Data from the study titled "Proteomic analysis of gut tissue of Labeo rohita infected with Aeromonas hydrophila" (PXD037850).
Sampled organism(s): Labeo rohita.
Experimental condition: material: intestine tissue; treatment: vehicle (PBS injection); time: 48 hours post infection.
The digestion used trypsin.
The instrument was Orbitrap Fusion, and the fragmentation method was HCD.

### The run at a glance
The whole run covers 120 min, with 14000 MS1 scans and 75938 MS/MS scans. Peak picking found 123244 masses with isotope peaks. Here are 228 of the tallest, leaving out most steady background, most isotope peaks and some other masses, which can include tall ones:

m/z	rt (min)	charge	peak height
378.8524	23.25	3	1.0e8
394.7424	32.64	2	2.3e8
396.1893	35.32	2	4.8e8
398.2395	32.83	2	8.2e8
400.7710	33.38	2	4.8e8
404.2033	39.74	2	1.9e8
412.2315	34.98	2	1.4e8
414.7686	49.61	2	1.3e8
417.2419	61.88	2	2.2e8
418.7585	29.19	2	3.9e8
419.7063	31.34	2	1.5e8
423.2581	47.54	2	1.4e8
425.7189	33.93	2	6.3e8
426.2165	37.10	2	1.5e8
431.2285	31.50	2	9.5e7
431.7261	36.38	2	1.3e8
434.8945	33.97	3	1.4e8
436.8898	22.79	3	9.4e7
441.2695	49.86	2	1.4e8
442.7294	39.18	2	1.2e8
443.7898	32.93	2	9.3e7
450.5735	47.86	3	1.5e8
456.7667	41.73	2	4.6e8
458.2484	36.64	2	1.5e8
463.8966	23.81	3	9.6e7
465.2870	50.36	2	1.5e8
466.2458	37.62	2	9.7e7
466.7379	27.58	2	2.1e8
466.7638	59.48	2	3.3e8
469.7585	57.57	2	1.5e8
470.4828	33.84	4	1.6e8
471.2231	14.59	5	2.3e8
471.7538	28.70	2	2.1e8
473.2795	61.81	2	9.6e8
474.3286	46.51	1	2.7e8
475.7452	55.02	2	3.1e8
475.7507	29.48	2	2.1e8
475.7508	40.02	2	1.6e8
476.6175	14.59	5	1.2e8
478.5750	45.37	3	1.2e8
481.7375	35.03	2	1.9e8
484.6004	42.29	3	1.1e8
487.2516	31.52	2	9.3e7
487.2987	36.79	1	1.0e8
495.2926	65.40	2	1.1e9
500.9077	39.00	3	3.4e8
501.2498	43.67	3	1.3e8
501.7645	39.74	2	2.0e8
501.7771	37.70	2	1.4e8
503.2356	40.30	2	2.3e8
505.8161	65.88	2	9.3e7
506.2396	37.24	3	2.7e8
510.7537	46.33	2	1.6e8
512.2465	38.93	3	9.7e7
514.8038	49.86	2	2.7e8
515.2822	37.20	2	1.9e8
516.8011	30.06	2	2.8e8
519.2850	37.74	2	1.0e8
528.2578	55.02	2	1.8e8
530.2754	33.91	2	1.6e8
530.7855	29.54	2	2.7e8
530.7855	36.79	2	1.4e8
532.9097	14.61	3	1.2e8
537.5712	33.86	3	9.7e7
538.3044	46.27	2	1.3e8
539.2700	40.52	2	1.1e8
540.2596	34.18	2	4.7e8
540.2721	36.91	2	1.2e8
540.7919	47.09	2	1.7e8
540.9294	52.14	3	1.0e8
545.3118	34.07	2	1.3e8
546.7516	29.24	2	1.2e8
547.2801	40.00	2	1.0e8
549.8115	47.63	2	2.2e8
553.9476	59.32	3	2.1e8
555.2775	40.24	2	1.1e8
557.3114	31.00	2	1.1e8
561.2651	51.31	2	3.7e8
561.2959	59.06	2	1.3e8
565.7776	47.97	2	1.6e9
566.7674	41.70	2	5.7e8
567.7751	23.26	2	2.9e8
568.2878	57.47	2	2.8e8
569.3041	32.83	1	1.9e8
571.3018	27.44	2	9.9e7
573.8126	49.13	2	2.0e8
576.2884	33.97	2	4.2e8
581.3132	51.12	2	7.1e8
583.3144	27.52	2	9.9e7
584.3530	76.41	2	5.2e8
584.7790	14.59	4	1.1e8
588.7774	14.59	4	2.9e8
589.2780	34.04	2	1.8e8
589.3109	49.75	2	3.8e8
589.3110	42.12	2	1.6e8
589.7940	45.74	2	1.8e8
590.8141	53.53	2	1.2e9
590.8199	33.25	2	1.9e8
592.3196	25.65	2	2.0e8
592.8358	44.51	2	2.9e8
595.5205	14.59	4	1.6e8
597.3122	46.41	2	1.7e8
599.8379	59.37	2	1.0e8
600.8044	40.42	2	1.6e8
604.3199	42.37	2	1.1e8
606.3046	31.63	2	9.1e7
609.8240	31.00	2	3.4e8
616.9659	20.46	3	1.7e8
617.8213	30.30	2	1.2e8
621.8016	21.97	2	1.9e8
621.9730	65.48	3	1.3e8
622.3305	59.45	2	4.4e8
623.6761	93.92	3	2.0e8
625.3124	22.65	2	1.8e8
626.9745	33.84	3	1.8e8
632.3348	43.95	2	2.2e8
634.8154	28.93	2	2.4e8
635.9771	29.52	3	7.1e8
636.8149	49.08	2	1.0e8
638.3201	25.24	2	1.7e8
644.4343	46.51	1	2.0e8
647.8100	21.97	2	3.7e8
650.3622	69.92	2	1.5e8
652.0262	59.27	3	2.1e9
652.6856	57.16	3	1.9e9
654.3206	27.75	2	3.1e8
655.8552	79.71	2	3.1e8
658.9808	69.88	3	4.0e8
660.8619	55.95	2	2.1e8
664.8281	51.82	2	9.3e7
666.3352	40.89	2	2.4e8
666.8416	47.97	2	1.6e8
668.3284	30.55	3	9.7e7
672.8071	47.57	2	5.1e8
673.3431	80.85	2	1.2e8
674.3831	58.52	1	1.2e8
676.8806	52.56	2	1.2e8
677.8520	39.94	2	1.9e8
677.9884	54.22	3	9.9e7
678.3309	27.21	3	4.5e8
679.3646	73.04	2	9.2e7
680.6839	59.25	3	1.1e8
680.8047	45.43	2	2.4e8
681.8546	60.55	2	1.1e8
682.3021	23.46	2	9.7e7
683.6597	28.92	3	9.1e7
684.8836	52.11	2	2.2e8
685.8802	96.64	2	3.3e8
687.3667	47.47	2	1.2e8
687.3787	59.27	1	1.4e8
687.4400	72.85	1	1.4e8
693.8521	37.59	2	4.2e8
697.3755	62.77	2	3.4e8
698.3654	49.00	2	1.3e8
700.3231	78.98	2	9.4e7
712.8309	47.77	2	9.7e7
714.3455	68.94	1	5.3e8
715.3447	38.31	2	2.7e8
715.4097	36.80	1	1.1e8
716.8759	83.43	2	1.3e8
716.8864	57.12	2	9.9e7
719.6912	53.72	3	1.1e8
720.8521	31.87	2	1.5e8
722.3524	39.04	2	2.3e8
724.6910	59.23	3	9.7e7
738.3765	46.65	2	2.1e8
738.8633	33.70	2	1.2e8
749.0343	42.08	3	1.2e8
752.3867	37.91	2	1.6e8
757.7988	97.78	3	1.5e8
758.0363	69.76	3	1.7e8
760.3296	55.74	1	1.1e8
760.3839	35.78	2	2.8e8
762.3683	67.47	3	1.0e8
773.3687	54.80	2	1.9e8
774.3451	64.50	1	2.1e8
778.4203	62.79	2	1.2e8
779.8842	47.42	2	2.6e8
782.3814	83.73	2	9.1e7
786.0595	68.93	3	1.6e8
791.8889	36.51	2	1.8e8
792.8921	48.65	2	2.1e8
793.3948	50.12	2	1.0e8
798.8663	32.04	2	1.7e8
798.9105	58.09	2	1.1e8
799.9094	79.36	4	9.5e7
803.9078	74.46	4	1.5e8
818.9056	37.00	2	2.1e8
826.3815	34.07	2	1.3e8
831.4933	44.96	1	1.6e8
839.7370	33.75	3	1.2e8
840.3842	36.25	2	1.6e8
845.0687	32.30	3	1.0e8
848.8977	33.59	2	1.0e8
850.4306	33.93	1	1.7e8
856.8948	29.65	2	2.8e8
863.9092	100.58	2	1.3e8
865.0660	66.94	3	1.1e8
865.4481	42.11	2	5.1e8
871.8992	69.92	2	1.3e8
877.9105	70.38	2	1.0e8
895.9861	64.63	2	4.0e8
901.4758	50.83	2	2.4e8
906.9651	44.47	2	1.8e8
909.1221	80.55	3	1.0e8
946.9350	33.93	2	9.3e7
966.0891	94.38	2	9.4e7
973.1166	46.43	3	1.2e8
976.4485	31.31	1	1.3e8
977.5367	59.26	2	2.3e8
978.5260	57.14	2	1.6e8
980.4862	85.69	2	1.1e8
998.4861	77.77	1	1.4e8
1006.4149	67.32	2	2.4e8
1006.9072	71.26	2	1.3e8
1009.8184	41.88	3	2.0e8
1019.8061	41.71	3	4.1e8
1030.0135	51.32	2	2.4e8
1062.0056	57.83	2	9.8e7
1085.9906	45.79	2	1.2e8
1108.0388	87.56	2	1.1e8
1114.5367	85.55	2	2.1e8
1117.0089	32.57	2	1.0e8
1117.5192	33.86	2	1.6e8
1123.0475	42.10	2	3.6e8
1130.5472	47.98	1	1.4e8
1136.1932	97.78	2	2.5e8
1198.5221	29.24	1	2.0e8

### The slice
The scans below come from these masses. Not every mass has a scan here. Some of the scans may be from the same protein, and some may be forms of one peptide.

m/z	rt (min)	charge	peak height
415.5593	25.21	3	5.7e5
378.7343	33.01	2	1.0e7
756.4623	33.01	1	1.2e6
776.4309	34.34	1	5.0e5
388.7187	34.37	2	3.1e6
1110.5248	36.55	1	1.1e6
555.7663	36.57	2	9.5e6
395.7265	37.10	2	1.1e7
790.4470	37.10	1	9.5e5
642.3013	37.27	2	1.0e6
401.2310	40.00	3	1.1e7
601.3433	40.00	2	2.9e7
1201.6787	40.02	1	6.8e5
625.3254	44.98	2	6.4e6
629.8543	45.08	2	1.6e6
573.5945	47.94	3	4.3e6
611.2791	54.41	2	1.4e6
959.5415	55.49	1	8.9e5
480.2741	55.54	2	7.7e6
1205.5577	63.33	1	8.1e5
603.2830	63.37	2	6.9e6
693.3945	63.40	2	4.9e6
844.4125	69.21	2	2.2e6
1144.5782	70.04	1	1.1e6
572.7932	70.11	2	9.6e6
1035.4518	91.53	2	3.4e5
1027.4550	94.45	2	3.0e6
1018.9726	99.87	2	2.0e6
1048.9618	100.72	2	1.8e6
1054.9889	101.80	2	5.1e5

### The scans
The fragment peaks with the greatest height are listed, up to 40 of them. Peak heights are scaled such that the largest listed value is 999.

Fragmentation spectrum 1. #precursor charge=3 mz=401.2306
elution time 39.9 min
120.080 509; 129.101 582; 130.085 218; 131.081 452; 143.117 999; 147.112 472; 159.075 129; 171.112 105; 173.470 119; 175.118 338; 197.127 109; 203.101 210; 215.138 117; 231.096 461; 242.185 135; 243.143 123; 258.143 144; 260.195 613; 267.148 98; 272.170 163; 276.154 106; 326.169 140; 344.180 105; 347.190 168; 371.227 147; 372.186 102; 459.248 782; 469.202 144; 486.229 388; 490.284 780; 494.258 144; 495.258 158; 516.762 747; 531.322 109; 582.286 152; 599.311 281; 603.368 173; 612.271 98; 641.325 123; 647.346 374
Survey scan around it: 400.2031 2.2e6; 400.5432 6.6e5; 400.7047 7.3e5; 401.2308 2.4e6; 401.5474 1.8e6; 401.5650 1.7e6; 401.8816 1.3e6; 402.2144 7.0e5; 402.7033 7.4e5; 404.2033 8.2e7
Explained peaks: 147.112 (y_1 +K) | 260.195 (y_2 +L) | 490.284 (y_4 +TE) | 603.368 (y_5 +I) | 243.143 (b_2 +NK) | 372.186 (b_3 +E) | 486.229 (b_4 +N) | 599.311 (b_5 +L) | 129.101 (y_1-H2O) | 130.085 (y_1-NH3) | 242.185 (y_2-H2O) | 371.227 (y_3-H2O) | 469.202 (b_4-NH3) | 582.286 (b_5-NH3) | 326.169 (int(ITE-H2O)) | 344.180 (int(ITE))
Proposed peptides:
1. NKENLITELK - 0.99

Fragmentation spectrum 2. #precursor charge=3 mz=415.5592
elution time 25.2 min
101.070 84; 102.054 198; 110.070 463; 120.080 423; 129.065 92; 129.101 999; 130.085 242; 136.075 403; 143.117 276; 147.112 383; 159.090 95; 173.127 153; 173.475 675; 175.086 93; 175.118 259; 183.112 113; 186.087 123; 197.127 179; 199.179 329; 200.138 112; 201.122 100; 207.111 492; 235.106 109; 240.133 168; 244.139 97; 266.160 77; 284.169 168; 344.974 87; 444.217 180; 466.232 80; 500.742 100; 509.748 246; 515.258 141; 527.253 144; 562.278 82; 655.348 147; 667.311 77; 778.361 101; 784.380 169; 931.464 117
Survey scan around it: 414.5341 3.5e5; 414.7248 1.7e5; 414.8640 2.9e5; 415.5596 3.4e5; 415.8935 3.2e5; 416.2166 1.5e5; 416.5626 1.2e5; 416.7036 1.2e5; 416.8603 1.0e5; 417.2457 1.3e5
Explained peaks: 147.112 (y_1 +K) | 284.169 (y_2 +H) | 207.111 (y_3(2+) +E) | 527.253 (y_4 +N) | 655.348 (y_5 +K) | 931.464 (y_7 +FE) | 466.232 (y_7(2+)) | 509.748 (y_8(2+) +S) | 129.101 (y_1-H2O) | 130.085 (y_1-NH3) | 266.160 (y_2-H2O) | 500.742 (y_8-H2O(2+)) | 199.179 (a_2) | 173.127 (int(LS-CO)) | 183.112 (int(LS-H2O)) | 201.122 (int(LS)) | 235.106 (int(SF)) | 102.054 (E immonium) | 110.070 (H immonium) | 120.080 (F immonium)
Proposed peptides:
1. LLSFEKNEHK - 0.99

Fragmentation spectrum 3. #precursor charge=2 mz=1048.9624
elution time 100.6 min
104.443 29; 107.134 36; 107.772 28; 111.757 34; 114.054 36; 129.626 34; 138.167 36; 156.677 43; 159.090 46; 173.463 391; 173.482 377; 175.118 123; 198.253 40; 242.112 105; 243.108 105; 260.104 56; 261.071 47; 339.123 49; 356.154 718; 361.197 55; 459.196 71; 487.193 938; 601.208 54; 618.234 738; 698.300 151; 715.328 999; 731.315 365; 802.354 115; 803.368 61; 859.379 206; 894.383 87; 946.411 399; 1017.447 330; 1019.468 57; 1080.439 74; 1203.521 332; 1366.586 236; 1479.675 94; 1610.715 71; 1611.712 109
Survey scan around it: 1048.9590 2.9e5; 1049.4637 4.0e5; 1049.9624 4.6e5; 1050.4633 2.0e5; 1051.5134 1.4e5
Explained peaks: 175.118 (y_1 +R) | 361.197 (y_2 +W) | 715.328 (y_5 +PPC[Carbamidomethyl]) | 802.354 (y_6 +S) | 859.379 (y_7 +G) | 946.411 (y_8 +S) | 1017.447 (y_9 +A) | 1203.521 (y_10 +W) | 1366.586 (y_11 +Y) | 1479.675 (y_12 +L) | 1610.715 (y_13 +M) | 114.054 (b_1 +[Acetyl]-A) | 242.112 (b_2 +Q) | 356.154 (b_3 +N) | 487.193 (b_4 +M) | 618.234 (b_5 +M) | 731.315 (b_6 +L) | 894.383 (b_7 +Y) | 698.300 (y_5-NH3) | 339.123 (b_3-NH3) | 601.208 (b_5-NH3) | 459.196 (a_4) | 243.108 (int(QN)) | 159.090 (W immonium) | 1611.712 (y_13 isotope)
Proposed peptides:
1. [Acetyl]-AQNMMLYWASGSPPC[Carbamidomethyl]WR - 0.99

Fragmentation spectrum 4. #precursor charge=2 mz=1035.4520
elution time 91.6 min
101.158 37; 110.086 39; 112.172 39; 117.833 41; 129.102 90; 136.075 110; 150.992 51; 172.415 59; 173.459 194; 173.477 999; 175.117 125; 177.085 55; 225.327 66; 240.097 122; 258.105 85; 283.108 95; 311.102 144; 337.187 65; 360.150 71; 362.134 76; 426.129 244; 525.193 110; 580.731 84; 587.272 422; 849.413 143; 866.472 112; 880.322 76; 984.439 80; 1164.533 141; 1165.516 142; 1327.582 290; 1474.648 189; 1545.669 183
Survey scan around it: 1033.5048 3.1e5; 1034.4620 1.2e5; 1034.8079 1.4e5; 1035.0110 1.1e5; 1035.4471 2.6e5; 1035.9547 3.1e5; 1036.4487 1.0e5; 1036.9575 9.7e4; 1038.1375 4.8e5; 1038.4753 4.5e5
Explained peaks: 175.117 (y_1 +R) | 587.272 (y_5) | 1327.582 (y_10) | 1474.648 (y_11 +F) | 311.102 (b_2 +M[Oxidation]Y) | 426.129 (b_3 +D) | 525.193 (b_4 +V) | 362.134 (b_3-CH4SO) | 283.108 (a_2) | 136.075 (Y immonium)
Proposed peptides:
1. M[Oxidation]YDVAFYEWYVPEGER - 0.99

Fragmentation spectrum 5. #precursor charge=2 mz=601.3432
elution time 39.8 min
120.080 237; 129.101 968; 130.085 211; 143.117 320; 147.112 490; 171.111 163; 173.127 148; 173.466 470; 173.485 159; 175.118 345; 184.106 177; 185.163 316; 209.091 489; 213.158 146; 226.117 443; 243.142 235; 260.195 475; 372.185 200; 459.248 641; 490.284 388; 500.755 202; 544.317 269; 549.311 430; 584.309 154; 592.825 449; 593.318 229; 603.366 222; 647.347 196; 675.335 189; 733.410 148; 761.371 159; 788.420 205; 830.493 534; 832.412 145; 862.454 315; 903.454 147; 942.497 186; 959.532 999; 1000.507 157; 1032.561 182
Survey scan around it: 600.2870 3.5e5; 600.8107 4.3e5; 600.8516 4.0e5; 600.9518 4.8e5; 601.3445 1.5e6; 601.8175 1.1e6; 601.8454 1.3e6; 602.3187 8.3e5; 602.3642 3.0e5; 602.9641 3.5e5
Same neutral mass as scan 1, at another charge and at about the same time. Recurring here: scan 1's b_2, b_3, y_1, y_2, y_4 and y_5.
Explained peaks: 147.112 (y_1 +K) | 260.195 (y_2 +L) | 490.284 (y_4 +TE) | 603.366 (y_5 +I) | 830.493 (y_7 +NL) | 959.532 (y_8 +E) | 544.317 (y_9(2+) +K) | 243.142 (b_2 +NK) | 372.185 (b_3 +E) | 129.101 (y_1-H2O) | 130.085 (y_1-NH3) | 226.117 (b_2-NH3) | 592.825 (parent-NH3(2+))
Proposed peptides:
1. NKENLITELK - 0.99

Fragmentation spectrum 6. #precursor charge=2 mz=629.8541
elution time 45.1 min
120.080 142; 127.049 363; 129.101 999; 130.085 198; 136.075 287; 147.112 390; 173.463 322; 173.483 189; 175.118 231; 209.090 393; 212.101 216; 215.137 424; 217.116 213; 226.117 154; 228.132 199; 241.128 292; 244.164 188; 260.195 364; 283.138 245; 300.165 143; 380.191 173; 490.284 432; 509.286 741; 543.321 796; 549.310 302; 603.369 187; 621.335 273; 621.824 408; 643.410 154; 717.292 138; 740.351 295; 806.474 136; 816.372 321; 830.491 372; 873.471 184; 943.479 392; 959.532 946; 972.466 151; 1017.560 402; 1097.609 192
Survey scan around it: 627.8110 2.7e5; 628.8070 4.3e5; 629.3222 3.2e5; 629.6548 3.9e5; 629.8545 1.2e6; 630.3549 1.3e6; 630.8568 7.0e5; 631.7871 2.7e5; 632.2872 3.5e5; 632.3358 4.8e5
Compared with scan 5, this peptide measures about 57.02 Da heavier. Recurring here: scan 5's y_1, y_2, y_4, y_5, y_7 and y_8. Shifted by that mass: that scan's b_2 to 300.165.
Explained peaks: 147.112 (y_1 +K) | 260.195 (y_2 +L) | 490.284 (y_4 +TE) | 603.369 (y_5 +I) | 830.491 (y_7 +NL) | 959.532 (y_8 +E) | 300.165 (b_2 +[Carbamidomethyl]-NK) | 129.101 (y_1-H2O) | 130.085 (y_1-NH3) | 283.138 (b_2-NH3) | 621.335 (parent-NH3(2+))
Proposed peptides:
1. [Carbamidomethyl]-NKENLITELK - 0.65
2. NK[Carbamidomethyl]ENLITELK - 0.10
3. anything else - 0.25
The site of the modification is ambiguous.

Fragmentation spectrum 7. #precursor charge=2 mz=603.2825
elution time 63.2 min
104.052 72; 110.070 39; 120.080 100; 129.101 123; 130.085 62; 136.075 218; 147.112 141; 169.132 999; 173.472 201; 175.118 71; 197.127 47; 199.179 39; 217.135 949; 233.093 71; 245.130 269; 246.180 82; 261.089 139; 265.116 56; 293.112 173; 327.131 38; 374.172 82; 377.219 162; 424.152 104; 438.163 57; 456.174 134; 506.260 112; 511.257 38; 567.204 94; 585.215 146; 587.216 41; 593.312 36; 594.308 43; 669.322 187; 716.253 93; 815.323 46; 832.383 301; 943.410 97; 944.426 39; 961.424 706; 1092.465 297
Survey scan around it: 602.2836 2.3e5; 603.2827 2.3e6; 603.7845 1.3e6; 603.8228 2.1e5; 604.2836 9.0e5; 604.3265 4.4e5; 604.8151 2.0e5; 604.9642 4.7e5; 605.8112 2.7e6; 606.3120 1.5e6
Explained peaks: 147.112 (y_1 +K) | 246.180 (y_2 +V) | 377.219 (y_3 +M) | 506.260 (y_4 +E) | 669.322 (y_5 +Y) | 832.383 (y_6 +Y) | 961.424 (y_7 +E) | 1092.465 (y_8 +M) | 245.130 (b_2 +LM) | 374.172 (b_3 +E) | 129.101 (y_1-H2O) | 130.085 (y_1-NH3) | 943.410 (y_7-H2O) | 217.135 (a_2) | 233.093 (int(ME-CO)) | 261.089 (int(ME)) | 265.116 (int(EY-CO)) | 293.112 (int(EY)) | 327.131 (int(YY)) | 424.152 (int(MEY)) | 438.163 (int(EYY-H2O)) | 456.174 (int(EYY)) | 585.215 (int(EYYE)) | 587.216 (int(MEYY)) | 104.052 (M immonium) | 136.075 (Y immonium)
Proposed peptides:
1. LMEYYEMVK - 0.99

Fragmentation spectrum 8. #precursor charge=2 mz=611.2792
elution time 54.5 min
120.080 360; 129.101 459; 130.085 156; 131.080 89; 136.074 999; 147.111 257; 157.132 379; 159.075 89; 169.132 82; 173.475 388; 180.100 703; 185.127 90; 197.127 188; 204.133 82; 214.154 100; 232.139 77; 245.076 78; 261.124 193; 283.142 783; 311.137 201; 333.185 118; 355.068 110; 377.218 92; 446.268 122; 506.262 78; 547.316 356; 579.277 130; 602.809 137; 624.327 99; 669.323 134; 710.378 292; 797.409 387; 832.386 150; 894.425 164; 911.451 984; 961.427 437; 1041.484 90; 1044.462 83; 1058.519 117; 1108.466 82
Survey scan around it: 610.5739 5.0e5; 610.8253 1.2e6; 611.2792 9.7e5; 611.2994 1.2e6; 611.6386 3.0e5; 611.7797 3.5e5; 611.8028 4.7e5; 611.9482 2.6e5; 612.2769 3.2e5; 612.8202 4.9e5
Against scan 7, this peptide measures about 15.99 Da heavier. Recurring here: scan 7's y_1, y_3, y_4, y_5, y_6 and y_7. Shifted by that mass: that scan's b_2 to 261.124, y_8 to 1108.466.
Explained peaks: 147.111 (y_1 +K) | 377.218 (y_3 +MV) | 506.262 (y_4 +E) | 669.323 (y_5 +Y) | 832.386 (y_6 +Y) | 961.427 (y_7 +E) | 1108.466 (y_8 +M[Oxidation]) | 261.124 (b_2 +LM[Oxidation]) | 129.101 (y_1-H2O) | 130.085 (y_1-NH3) | 1044.462 (y_8-CH4SO) | 197.127 (b_2-CH4SO) | 579.277 (parent-CH4SO(2+)) | 136.074 (Y immonium)
Proposed peptides:
1. LM[Oxidation]EYYEMVK - 0.99
Probably mixed in: YFNSYTITGR (2+), giving 232.139 (y_2) | 311.137 (b_2) | 333.185 (y_3) | 446.268 (y_4) | 547.316 (y_5) | 710.378 (y_6) | 797.409 (y_7) | 911.451 (y_8) | 1058.519 (y_9)

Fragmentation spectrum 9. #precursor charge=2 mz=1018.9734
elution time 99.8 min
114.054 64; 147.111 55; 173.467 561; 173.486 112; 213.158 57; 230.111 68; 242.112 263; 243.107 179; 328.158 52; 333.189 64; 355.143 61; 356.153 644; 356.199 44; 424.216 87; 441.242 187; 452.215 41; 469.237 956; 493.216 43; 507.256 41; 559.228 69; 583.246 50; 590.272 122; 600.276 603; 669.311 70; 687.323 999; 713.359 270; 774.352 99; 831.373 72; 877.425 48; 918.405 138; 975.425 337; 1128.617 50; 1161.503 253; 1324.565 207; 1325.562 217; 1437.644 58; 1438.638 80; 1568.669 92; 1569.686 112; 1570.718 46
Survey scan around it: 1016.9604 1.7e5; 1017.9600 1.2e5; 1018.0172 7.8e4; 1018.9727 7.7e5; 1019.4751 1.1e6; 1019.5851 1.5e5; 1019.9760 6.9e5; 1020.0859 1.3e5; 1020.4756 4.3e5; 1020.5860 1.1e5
Explained peaks: 147.111 (y_1 +K) | 333.189 (y_2 +W) | 493.216 (y_3 +C[Carbamidomethyl]) | 590.272 (y_4 +P) | 687.323 (y_5 +P) | 774.352 (y_6 +S) | 831.373 (y_7 +G) | 918.405 (y_8 +S) | 975.425 (y_9 +G) | 1161.503 (y_10 +W) | 1324.565 (y_11 +Y) | 1437.644 (y_12 +L) | 114.054 (b_1 +[Acetyl]-A) | 242.112 (b_2 +Q) | 356.153 (b_3 +N) | 469.237 (b_4 +I) | 600.276 (b_5 +M) | 713.359 (b_6 +L) | 452.215 (b_4-NH3) | 583.246 (b_5-NH3) | 328.158 (a_3) | 441.242 (a_4) | 243.107 (int(QN)) | 355.143 (int(PPC[Carbamidomethyl])) | 1325.562 (y_11 isotope) | 1438.638 (y_12 isotope)
Proposed peptides:
1. [Acetyl]-AQNIMLYWGSGSPPC[Carbamidomethyl]WK - 0.99

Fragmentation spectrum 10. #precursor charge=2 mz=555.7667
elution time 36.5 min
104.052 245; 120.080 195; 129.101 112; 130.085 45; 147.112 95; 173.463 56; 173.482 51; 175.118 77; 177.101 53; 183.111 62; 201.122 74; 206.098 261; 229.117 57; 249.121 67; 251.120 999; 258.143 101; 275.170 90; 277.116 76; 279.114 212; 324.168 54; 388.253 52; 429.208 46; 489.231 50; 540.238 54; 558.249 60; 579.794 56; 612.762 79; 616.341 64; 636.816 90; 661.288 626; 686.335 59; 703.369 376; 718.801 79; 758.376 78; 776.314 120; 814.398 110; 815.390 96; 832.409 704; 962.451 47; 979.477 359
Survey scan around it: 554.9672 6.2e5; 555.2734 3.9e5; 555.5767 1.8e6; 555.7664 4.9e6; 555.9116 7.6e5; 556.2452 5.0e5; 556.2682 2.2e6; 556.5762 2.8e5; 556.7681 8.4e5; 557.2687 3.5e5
Explained peaks: 147.112 (y_1 +K) | 275.170 (y_2 +Q) | 388.253 (y_3 +L) | 616.341 (y_5 +NN) | 703.369 (y_6 +S) | 832.409 (y_7 +E) | 979.477 (y_8 +F) | 279.114 (b_2 +MF) | 129.101 (y_1-H2O) | 130.085 (y_1-NH3) | 258.143 (y_2-NH3) | 814.398 (y_7-H2O) | 815.390 (y_7-NH3) | 962.451 (y_8-NH3) | 251.120 (a_2) | 249.121 (int(FE-CO)) | 277.116 (int(FE)) | 429.208 (int(SNNL)) | 104.052 (M immonium) | 120.080 (F immonium)
Proposed peptides:
1. MFESNNLQK - 0.99

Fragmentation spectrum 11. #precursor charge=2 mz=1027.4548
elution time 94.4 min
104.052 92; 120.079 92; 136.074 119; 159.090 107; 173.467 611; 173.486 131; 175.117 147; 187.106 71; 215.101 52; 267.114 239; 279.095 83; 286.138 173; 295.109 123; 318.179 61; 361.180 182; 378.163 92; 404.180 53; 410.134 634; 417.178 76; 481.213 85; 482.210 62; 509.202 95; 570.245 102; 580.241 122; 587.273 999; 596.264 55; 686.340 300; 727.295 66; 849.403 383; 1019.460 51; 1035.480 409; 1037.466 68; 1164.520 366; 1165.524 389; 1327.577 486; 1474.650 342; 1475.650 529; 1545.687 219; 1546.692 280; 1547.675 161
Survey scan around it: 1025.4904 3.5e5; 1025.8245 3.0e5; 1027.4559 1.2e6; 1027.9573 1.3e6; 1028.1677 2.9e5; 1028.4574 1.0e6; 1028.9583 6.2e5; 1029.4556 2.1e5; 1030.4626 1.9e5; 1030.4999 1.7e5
Against scan 4, this peptide measures about 15.99 Da lighter. Recurring here: that scan's y_1, y_5, y_10 and y_11. Shifted by that mass: that scan's b_2 to 295.109, b_3 to 410.134, b_4 to 509.202.
Explained peaks: 175.117 (y_1 +R) | 361.180 (y_3 +GE) | 587.273 (y_5 +PE) | 686.340 (y_6 +V) | 849.403 (y_7 +Y) | 1035.480 (y_8 +W) | 1164.520 (y_9 +E) | 1327.577 (y_10 +Y) | 1474.650 (y_11 +F) | 1545.687 (y_12 +A) | 295.109 (b_2 +MY) | 410.134 (b_3 +D) | 509.202 (b_4 +V) | 580.241 (b_5 +A) | 570.245 (y_5-NH3) | 267.114 (a_2) | 187.106 (int(DV-CO)) | 215.101 (int(DV)) | 279.095 (int(YD)) | 286.138 (int(DVA)) | 318.179 (int(VAF)) | 378.163 (int(YDV)) | 104.052 (M immonium) | 120.079 (F immonium) | 136.074 (Y immonium) | 159.090 (W immonium) | 1165.524 (y_9 isotope) | 1475.650 (y_11 isotope) | 1546.692 (y_12 isotope)
Proposed peptides:
1. MYDVAFYEWYVPEGER - 0.99

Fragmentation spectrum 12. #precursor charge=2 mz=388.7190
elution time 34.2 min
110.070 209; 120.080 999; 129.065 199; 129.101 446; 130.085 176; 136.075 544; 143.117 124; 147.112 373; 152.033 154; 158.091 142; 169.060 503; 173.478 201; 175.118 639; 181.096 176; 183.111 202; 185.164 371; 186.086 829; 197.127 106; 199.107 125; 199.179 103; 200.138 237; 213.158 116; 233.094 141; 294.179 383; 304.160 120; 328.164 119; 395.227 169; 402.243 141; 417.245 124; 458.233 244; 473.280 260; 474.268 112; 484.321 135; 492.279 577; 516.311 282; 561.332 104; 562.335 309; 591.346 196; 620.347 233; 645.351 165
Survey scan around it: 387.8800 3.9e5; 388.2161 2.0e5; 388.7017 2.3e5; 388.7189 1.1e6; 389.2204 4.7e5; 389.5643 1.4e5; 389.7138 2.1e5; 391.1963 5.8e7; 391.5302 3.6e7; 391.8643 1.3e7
Explained peaks: 147.112 (y_1 +K) | 294.179 (y_2 +F) | 395.227 (y_3 +T) | 492.279 (y_4 +P) | 591.346 (y_5 +V) | 186.086 (b_2 +GQ) | 129.101 (y_1-H2O) | 130.085 (y_1-NH3) | 474.268 (y_4-H2O) | 169.060 (b_2-NH3) | 158.091 (a_2) | 181.096 (int(PT-H2O)) | 197.127 (int(VP)) | 199.107 (int(PT)) | 120.080 (F immonium)
Proposed peptides:
1. GQVPTFK - 0.99

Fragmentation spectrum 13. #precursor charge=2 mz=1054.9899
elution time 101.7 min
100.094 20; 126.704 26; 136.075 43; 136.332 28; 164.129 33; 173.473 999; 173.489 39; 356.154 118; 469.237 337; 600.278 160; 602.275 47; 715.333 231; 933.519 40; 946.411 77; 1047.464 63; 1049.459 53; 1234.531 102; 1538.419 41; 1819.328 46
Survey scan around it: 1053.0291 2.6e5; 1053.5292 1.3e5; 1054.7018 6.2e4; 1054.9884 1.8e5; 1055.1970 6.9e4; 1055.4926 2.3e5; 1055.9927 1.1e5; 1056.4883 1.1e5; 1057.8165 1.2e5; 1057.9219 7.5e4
Explained peaks: 715.333 (y_5) | 946.411 (y_8 +SGS) | 1047.464 (y_9 +T) | 356.154 (b_3 +[Acetyl]-AQN) | 469.237 (b_4 +I) | 600.278 (b_5 +M) | 136.075 (Y immonium)
Proposed peptides:
1. [Acetyl]-AQNIMLYWTSGSPPC[Carbamidomethyl]WR - 0.90

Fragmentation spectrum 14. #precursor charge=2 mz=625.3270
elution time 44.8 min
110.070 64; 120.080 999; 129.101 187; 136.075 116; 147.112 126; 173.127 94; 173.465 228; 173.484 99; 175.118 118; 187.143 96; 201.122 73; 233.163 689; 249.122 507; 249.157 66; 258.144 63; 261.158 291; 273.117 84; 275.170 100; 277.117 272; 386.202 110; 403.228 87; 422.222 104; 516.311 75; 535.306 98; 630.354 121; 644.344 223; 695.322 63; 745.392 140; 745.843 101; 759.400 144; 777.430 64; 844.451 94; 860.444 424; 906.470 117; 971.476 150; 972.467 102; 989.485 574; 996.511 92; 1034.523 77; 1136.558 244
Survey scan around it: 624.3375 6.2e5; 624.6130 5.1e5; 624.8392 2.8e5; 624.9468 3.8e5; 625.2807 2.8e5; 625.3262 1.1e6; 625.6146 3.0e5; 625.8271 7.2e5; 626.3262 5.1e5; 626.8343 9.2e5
Explained peaks: 147.112 (y_1 +K) | 275.170 (y_2 +Q) | 403.228 (y_3 +Q) | 516.311 (y_4 +L) | 630.354 (y_5 +N) | 759.400 (y_6 +E) | 860.444 (y_7 +T) | 989.485 (y_8 +E) | 1136.558 (y_9 +F) | 261.158 (b_2 +IF) | 129.101 (y_1-H2O) | 258.144 (y_2-NH3) | 386.202 (y_3-NH3) | 971.476 (y_8-H2O) | 972.467 (y_8-NH3) | 233.163 (a_2) | 249.122 (int(FE-CO)) | 277.117 (int(FE)) | 120.080 (F immonium)
Proposed peptides:
1. IFETENLQQK - 0.99

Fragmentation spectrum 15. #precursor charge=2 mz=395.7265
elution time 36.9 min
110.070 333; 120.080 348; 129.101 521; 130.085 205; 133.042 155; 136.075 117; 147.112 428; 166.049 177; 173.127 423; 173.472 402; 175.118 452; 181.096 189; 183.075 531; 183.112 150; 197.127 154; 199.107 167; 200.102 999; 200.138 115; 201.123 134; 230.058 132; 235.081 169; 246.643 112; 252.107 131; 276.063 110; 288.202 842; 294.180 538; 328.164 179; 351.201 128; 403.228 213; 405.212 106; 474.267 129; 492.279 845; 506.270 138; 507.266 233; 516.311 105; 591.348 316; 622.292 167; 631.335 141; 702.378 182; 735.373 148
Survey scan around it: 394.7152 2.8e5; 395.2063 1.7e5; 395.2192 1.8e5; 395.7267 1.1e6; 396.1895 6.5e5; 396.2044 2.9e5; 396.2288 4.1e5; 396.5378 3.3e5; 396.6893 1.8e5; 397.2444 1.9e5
Explained peaks: 147.112 (y_1 +K) | 294.180 (y_2 +F) | 492.279 (y_4 +PT) | 246.643 (y_4(2+)) | 591.348 (y_5 +V) | 200.102 (b_2 +AQ) | 129.101 (y_1-H2O) | 130.085 (y_1-NH3) | 474.267 (y_4-H2O) | 702.378 (y_6-NH3) | 351.201 (y_6-H2O(2+)) | 183.075 (b_2-NH3) | 181.096 (int(PT-H2O)) | 197.127 (int(VP)) | 199.107 (int(PT)) | 120.080 (F immonium)
Proposed peptides:
1. AQVPTFK - 0.90

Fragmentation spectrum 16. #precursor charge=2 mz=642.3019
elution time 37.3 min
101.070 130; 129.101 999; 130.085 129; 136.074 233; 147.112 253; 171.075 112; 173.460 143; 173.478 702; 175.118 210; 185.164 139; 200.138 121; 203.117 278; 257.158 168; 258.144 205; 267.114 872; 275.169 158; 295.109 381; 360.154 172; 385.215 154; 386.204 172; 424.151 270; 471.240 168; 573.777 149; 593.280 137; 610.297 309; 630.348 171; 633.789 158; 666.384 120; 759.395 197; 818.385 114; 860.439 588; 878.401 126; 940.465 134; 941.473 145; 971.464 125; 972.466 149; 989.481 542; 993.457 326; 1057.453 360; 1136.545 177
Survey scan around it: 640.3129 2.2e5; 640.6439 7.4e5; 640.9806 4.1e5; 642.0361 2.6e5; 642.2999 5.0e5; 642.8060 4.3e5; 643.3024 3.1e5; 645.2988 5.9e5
Explained peaks: 147.112 (y_1 +K) | 275.169 (y_2 +Q) | 630.348 (y_5 +NLQ) | 759.395 (y_6 +E) | 860.439 (y_7 +T) | 989.481 (y_8 +E) | 1136.545 (y_9 +F) | 295.109 (b_2 +M[Oxidation]F) | 424.151 (b_3 +E) | 129.101 (y_1-H2O) | 130.085 (y_1-NH3) | 257.158 (y_2-H2O) | 258.144 (y_2-NH3) | 385.215 (y_3-H2O) | 386.204 (y_3-NH3) | 971.464 (y_8-H2O) | 972.466 (y_8-NH3) | 360.154 (b_3-CH4SO) | 267.114 (a_2) | 610.297 (parent-CH4SO(2+)) | 633.789 (parent-NH3(2+)) | 101.070 (Q immonium)
Proposed peptides:
1. M[Oxidation]FETENLQQK - 0.99

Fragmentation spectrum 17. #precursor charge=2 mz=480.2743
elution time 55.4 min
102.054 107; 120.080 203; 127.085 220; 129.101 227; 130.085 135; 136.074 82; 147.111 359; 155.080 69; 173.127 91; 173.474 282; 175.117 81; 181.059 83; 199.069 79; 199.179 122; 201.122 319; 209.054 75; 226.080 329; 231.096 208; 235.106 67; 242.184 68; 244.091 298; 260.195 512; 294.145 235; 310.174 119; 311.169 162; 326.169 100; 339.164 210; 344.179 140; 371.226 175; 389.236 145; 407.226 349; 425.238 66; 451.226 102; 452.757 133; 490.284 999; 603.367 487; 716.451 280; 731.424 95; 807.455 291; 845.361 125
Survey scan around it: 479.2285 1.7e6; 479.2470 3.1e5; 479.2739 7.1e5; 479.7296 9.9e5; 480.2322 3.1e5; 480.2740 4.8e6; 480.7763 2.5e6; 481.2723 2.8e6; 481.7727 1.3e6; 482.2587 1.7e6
Compared with scan 1, this peptide measures about 242.14 Da lighter. The peaks in common include that scan's y_1, y_2, y_4 and y_5. Shifted by that mass: that scan's b_4 to 244.091 (b_2 here).
Explained peaks: 147.111 (y_1 +K) | 260.195 (y_2 +L) | 389.236 (y_3 +E) | 490.284 (y_4 +T) | 603.367 (y_5 +I) | 716.451 (y_6 +L) | 244.091 (b_2 +EN) | 129.101 (y_1-H2O) | 130.085 (y_1-NH3) | 242.184 (y_2-H2O) | 371.226 (y_3-H2O) | 226.080 (b_2-H2O) | 339.164 (b_3-H2O) | 102.054 (a_1) | 231.096 (int(TE)) | 326.169 (int(ITE-H2O)) | 344.179 (int(ITE))
Proposed peptides:
1. ENLITELK - 0.99

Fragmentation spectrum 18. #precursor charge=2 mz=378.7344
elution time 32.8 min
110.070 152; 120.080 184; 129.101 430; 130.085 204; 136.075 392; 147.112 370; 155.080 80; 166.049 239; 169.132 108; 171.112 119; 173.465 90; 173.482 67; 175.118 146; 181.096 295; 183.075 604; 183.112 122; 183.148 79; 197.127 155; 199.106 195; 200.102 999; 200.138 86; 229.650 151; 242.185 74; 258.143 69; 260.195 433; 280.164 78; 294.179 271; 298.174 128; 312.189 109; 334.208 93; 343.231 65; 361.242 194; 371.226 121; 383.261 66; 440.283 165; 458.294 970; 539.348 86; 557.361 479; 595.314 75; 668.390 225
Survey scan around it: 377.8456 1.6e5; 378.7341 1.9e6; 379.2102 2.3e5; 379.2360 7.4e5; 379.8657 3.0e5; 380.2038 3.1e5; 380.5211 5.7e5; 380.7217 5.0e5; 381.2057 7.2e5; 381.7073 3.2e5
Explained peaks: 147.112 (y_1 +K) | 260.195 (y_2 +L) | 361.242 (y_3 +T) | 458.294 (y_4 +P) | 229.650 (y_4(2+)) | 557.361 (y_5 +V) | 200.102 (b_2 +AQ) | 129.101 (y_1-H2O) | 130.085 (y_1-NH3) | 242.185 (y_2-H2O) | 343.231 (y_3-H2O) | 440.283 (y_4-H2O) | 539.348 (y_5-H2O) | 668.390 (y_6-NH3) | 334.208 (y_6-H2O(2+)) | 183.075 (b_2-NH3) | 169.132 (int(VP-CO)) | 171.112 (int(PT-CO)) | 181.096 (int(PT-H2O)) | 197.127 (int(VP)) | 199.106 (int(PT)) | 280.164 (int(VPT-H2O)) | 294.179 (int(PTL-H2O)) | 298.174 (int(VPT)) | 312.189 (int(PTL))
Proposed peptides:
1. AQVPTLK - 0.99

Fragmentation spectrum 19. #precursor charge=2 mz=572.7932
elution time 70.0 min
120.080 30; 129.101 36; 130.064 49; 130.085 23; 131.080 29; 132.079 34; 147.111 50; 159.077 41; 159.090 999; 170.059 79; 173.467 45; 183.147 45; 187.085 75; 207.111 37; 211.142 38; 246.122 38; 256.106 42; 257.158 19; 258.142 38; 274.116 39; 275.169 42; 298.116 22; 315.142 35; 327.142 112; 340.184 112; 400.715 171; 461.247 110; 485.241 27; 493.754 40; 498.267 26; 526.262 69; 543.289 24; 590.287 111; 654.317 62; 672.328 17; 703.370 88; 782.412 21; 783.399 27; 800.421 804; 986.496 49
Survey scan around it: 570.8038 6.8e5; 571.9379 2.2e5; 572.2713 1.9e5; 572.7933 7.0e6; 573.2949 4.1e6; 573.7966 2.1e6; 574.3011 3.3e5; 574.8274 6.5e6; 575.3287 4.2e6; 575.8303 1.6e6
Explained peaks: 147.111 (y_1 +K) | 275.169 (y_2 +Q) | 461.247 (y_3 +W) | 590.287 (y_4 +E) | 703.370 (y_5 +L) | 800.421 (y_6 +P) | 400.715 (y_6(2+)) | 986.496 (y_7 +W) | 493.754 (y_7(2+)) | 159.077 (b_2 +AS) | 129.101 (y_1-H2O) | 130.085 (y_1-NH3) | 257.158 (y_2-H2O) | 258.142 (y_2-NH3) | 782.412 (y_6-H2O) | 783.399 (y_6-NH3) | 485.241 (y_7-NH3(2+)) | 327.142 (b_3-H2O) | 131.080 (a_2) | 183.147 (int(PL-CO)) | 211.142 (int(PL)) | 246.122 (int(SW-CO)) | 256.106 (int(SW-H2O)) | 274.116 (int(SW)) | 315.142 (int(WQ)) | 340.184 (int(PLE)) | 526.262 (int(WPLE)) | 654.317 (int(PLEWQ)) | 159.090 (W immonium)
Proposed peptides:
1. ASWPLEWQK - 0.99

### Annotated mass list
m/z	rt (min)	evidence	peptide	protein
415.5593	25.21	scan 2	LLSFEKNEHK	Glutathione S-transferase A (A0ABQ8LRI5)
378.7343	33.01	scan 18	AQVPTLK	Glutathione S-transferase A (A0ABQ8LRI5)
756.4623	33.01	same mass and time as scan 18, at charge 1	AQVPTLK	Glutathione S-transferase A (A0ABQ8LRI5)
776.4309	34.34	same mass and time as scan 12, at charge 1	GQVPTFK	Glutathione S-transferase A (A0ABQ8LRI5)
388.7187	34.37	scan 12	GQVPTFK	Glutathione S-transferase A (A0ABQ8LRI5)
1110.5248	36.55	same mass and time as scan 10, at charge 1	MFESNNLQK	a variant or close relative of Glutathione S-transferase A (A0ABQ8LRI5)
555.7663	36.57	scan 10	MFESNNLQK	a variant or close relative of Glutathione S-transferase A (A0ABQ8LRI5)
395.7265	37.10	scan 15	AQVPTFK	Glutathione S-transferase A (A0ABQ8LRI5)
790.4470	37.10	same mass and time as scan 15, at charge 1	AQVPTFK	Glutathione S-transferase A (A0ABQ8LRI5)
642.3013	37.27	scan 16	M[Oxidation]FETENLQQK	Glutathione S-transferase A (A0ABQ8LRI5)
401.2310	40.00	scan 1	NKENLITELK	Glutathione S-transferase A (A0ABQ8LRI5)
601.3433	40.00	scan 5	NKENLITELK	Glutathione S-transferase A (A0ABQ8LRI5)
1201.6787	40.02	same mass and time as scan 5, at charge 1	NKENLITELK	Glutathione S-transferase A (A0ABQ8LRI5)
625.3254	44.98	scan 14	IFETENLQQK	Glutathione S-transferase A (A0ABQ8LRI5)
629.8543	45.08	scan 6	[Carbamidomethyl]-NKENLITELK (uncertain)	Glutathione S-transferase A (A0ABQ8LRI5), if the peptide is right
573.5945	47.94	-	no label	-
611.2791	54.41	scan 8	LM[Oxidation]EYYEMVK	Glutathione S-transferase A (A0ABQ8LRI5)
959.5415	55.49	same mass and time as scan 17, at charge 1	ENLITELK	Glutathione S-transferase A (A0ABQ8LRI5)
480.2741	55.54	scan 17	ENLITELK	Glutathione S-transferase A (A0ABQ8LRI5)
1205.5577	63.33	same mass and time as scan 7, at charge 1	LMEYYEMVK	Glutathione S-transferase A (A0ABQ8LRI5)
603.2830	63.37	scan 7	LMEYYEMVK	Glutathione S-transferase A (A0ABQ8LRI5)
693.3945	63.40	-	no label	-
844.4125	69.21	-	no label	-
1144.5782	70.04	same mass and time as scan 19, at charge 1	ASWPLEWQK	Glutathione S-transferase A (A0ABQ8LRI5)
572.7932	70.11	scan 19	ASWPLEWQK	Glutathione S-transferase A (A0ABQ8LRI5)
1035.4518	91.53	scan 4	M[Oxidation]YDVAFYEWYVPEGER	a variant or close relative of Glutathione S-transferase A (A0ABQ8LRI5)
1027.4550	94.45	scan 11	MYDVAFYEWYVPEGER	a variant or close relative of Glutathione S-transferase A (A0ABQ8LRI5)
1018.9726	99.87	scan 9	[Acetyl]-AQNIMLYWGSGSPPC[Carbamidomethyl]WK	Glutathione S-transferase A (A0ABQ8LRI5)
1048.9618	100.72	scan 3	[Acetyl]-AQNMMLYWASGSPPC[Carbamidomethyl]WR	Glutathione S-transferase A (A0ABQ8LRI5)
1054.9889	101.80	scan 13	[Acetyl]-AQNIMLYWTSGSPPC[Carbamidomethyl]WR	Glutathione S-transferase A (A0ABQ8LRI5)

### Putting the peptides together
- Scans 1, 2, 3, 4, 5, 7, 8, 9, 10, 11, 12, 13, 14, 15, 16, 17, 18 and 19: 15 peptides of Glutathione S-transferase A (H4Q32_006665, A0ABQ8LRI5) or of its close relatives. Scan 6 may belong here too.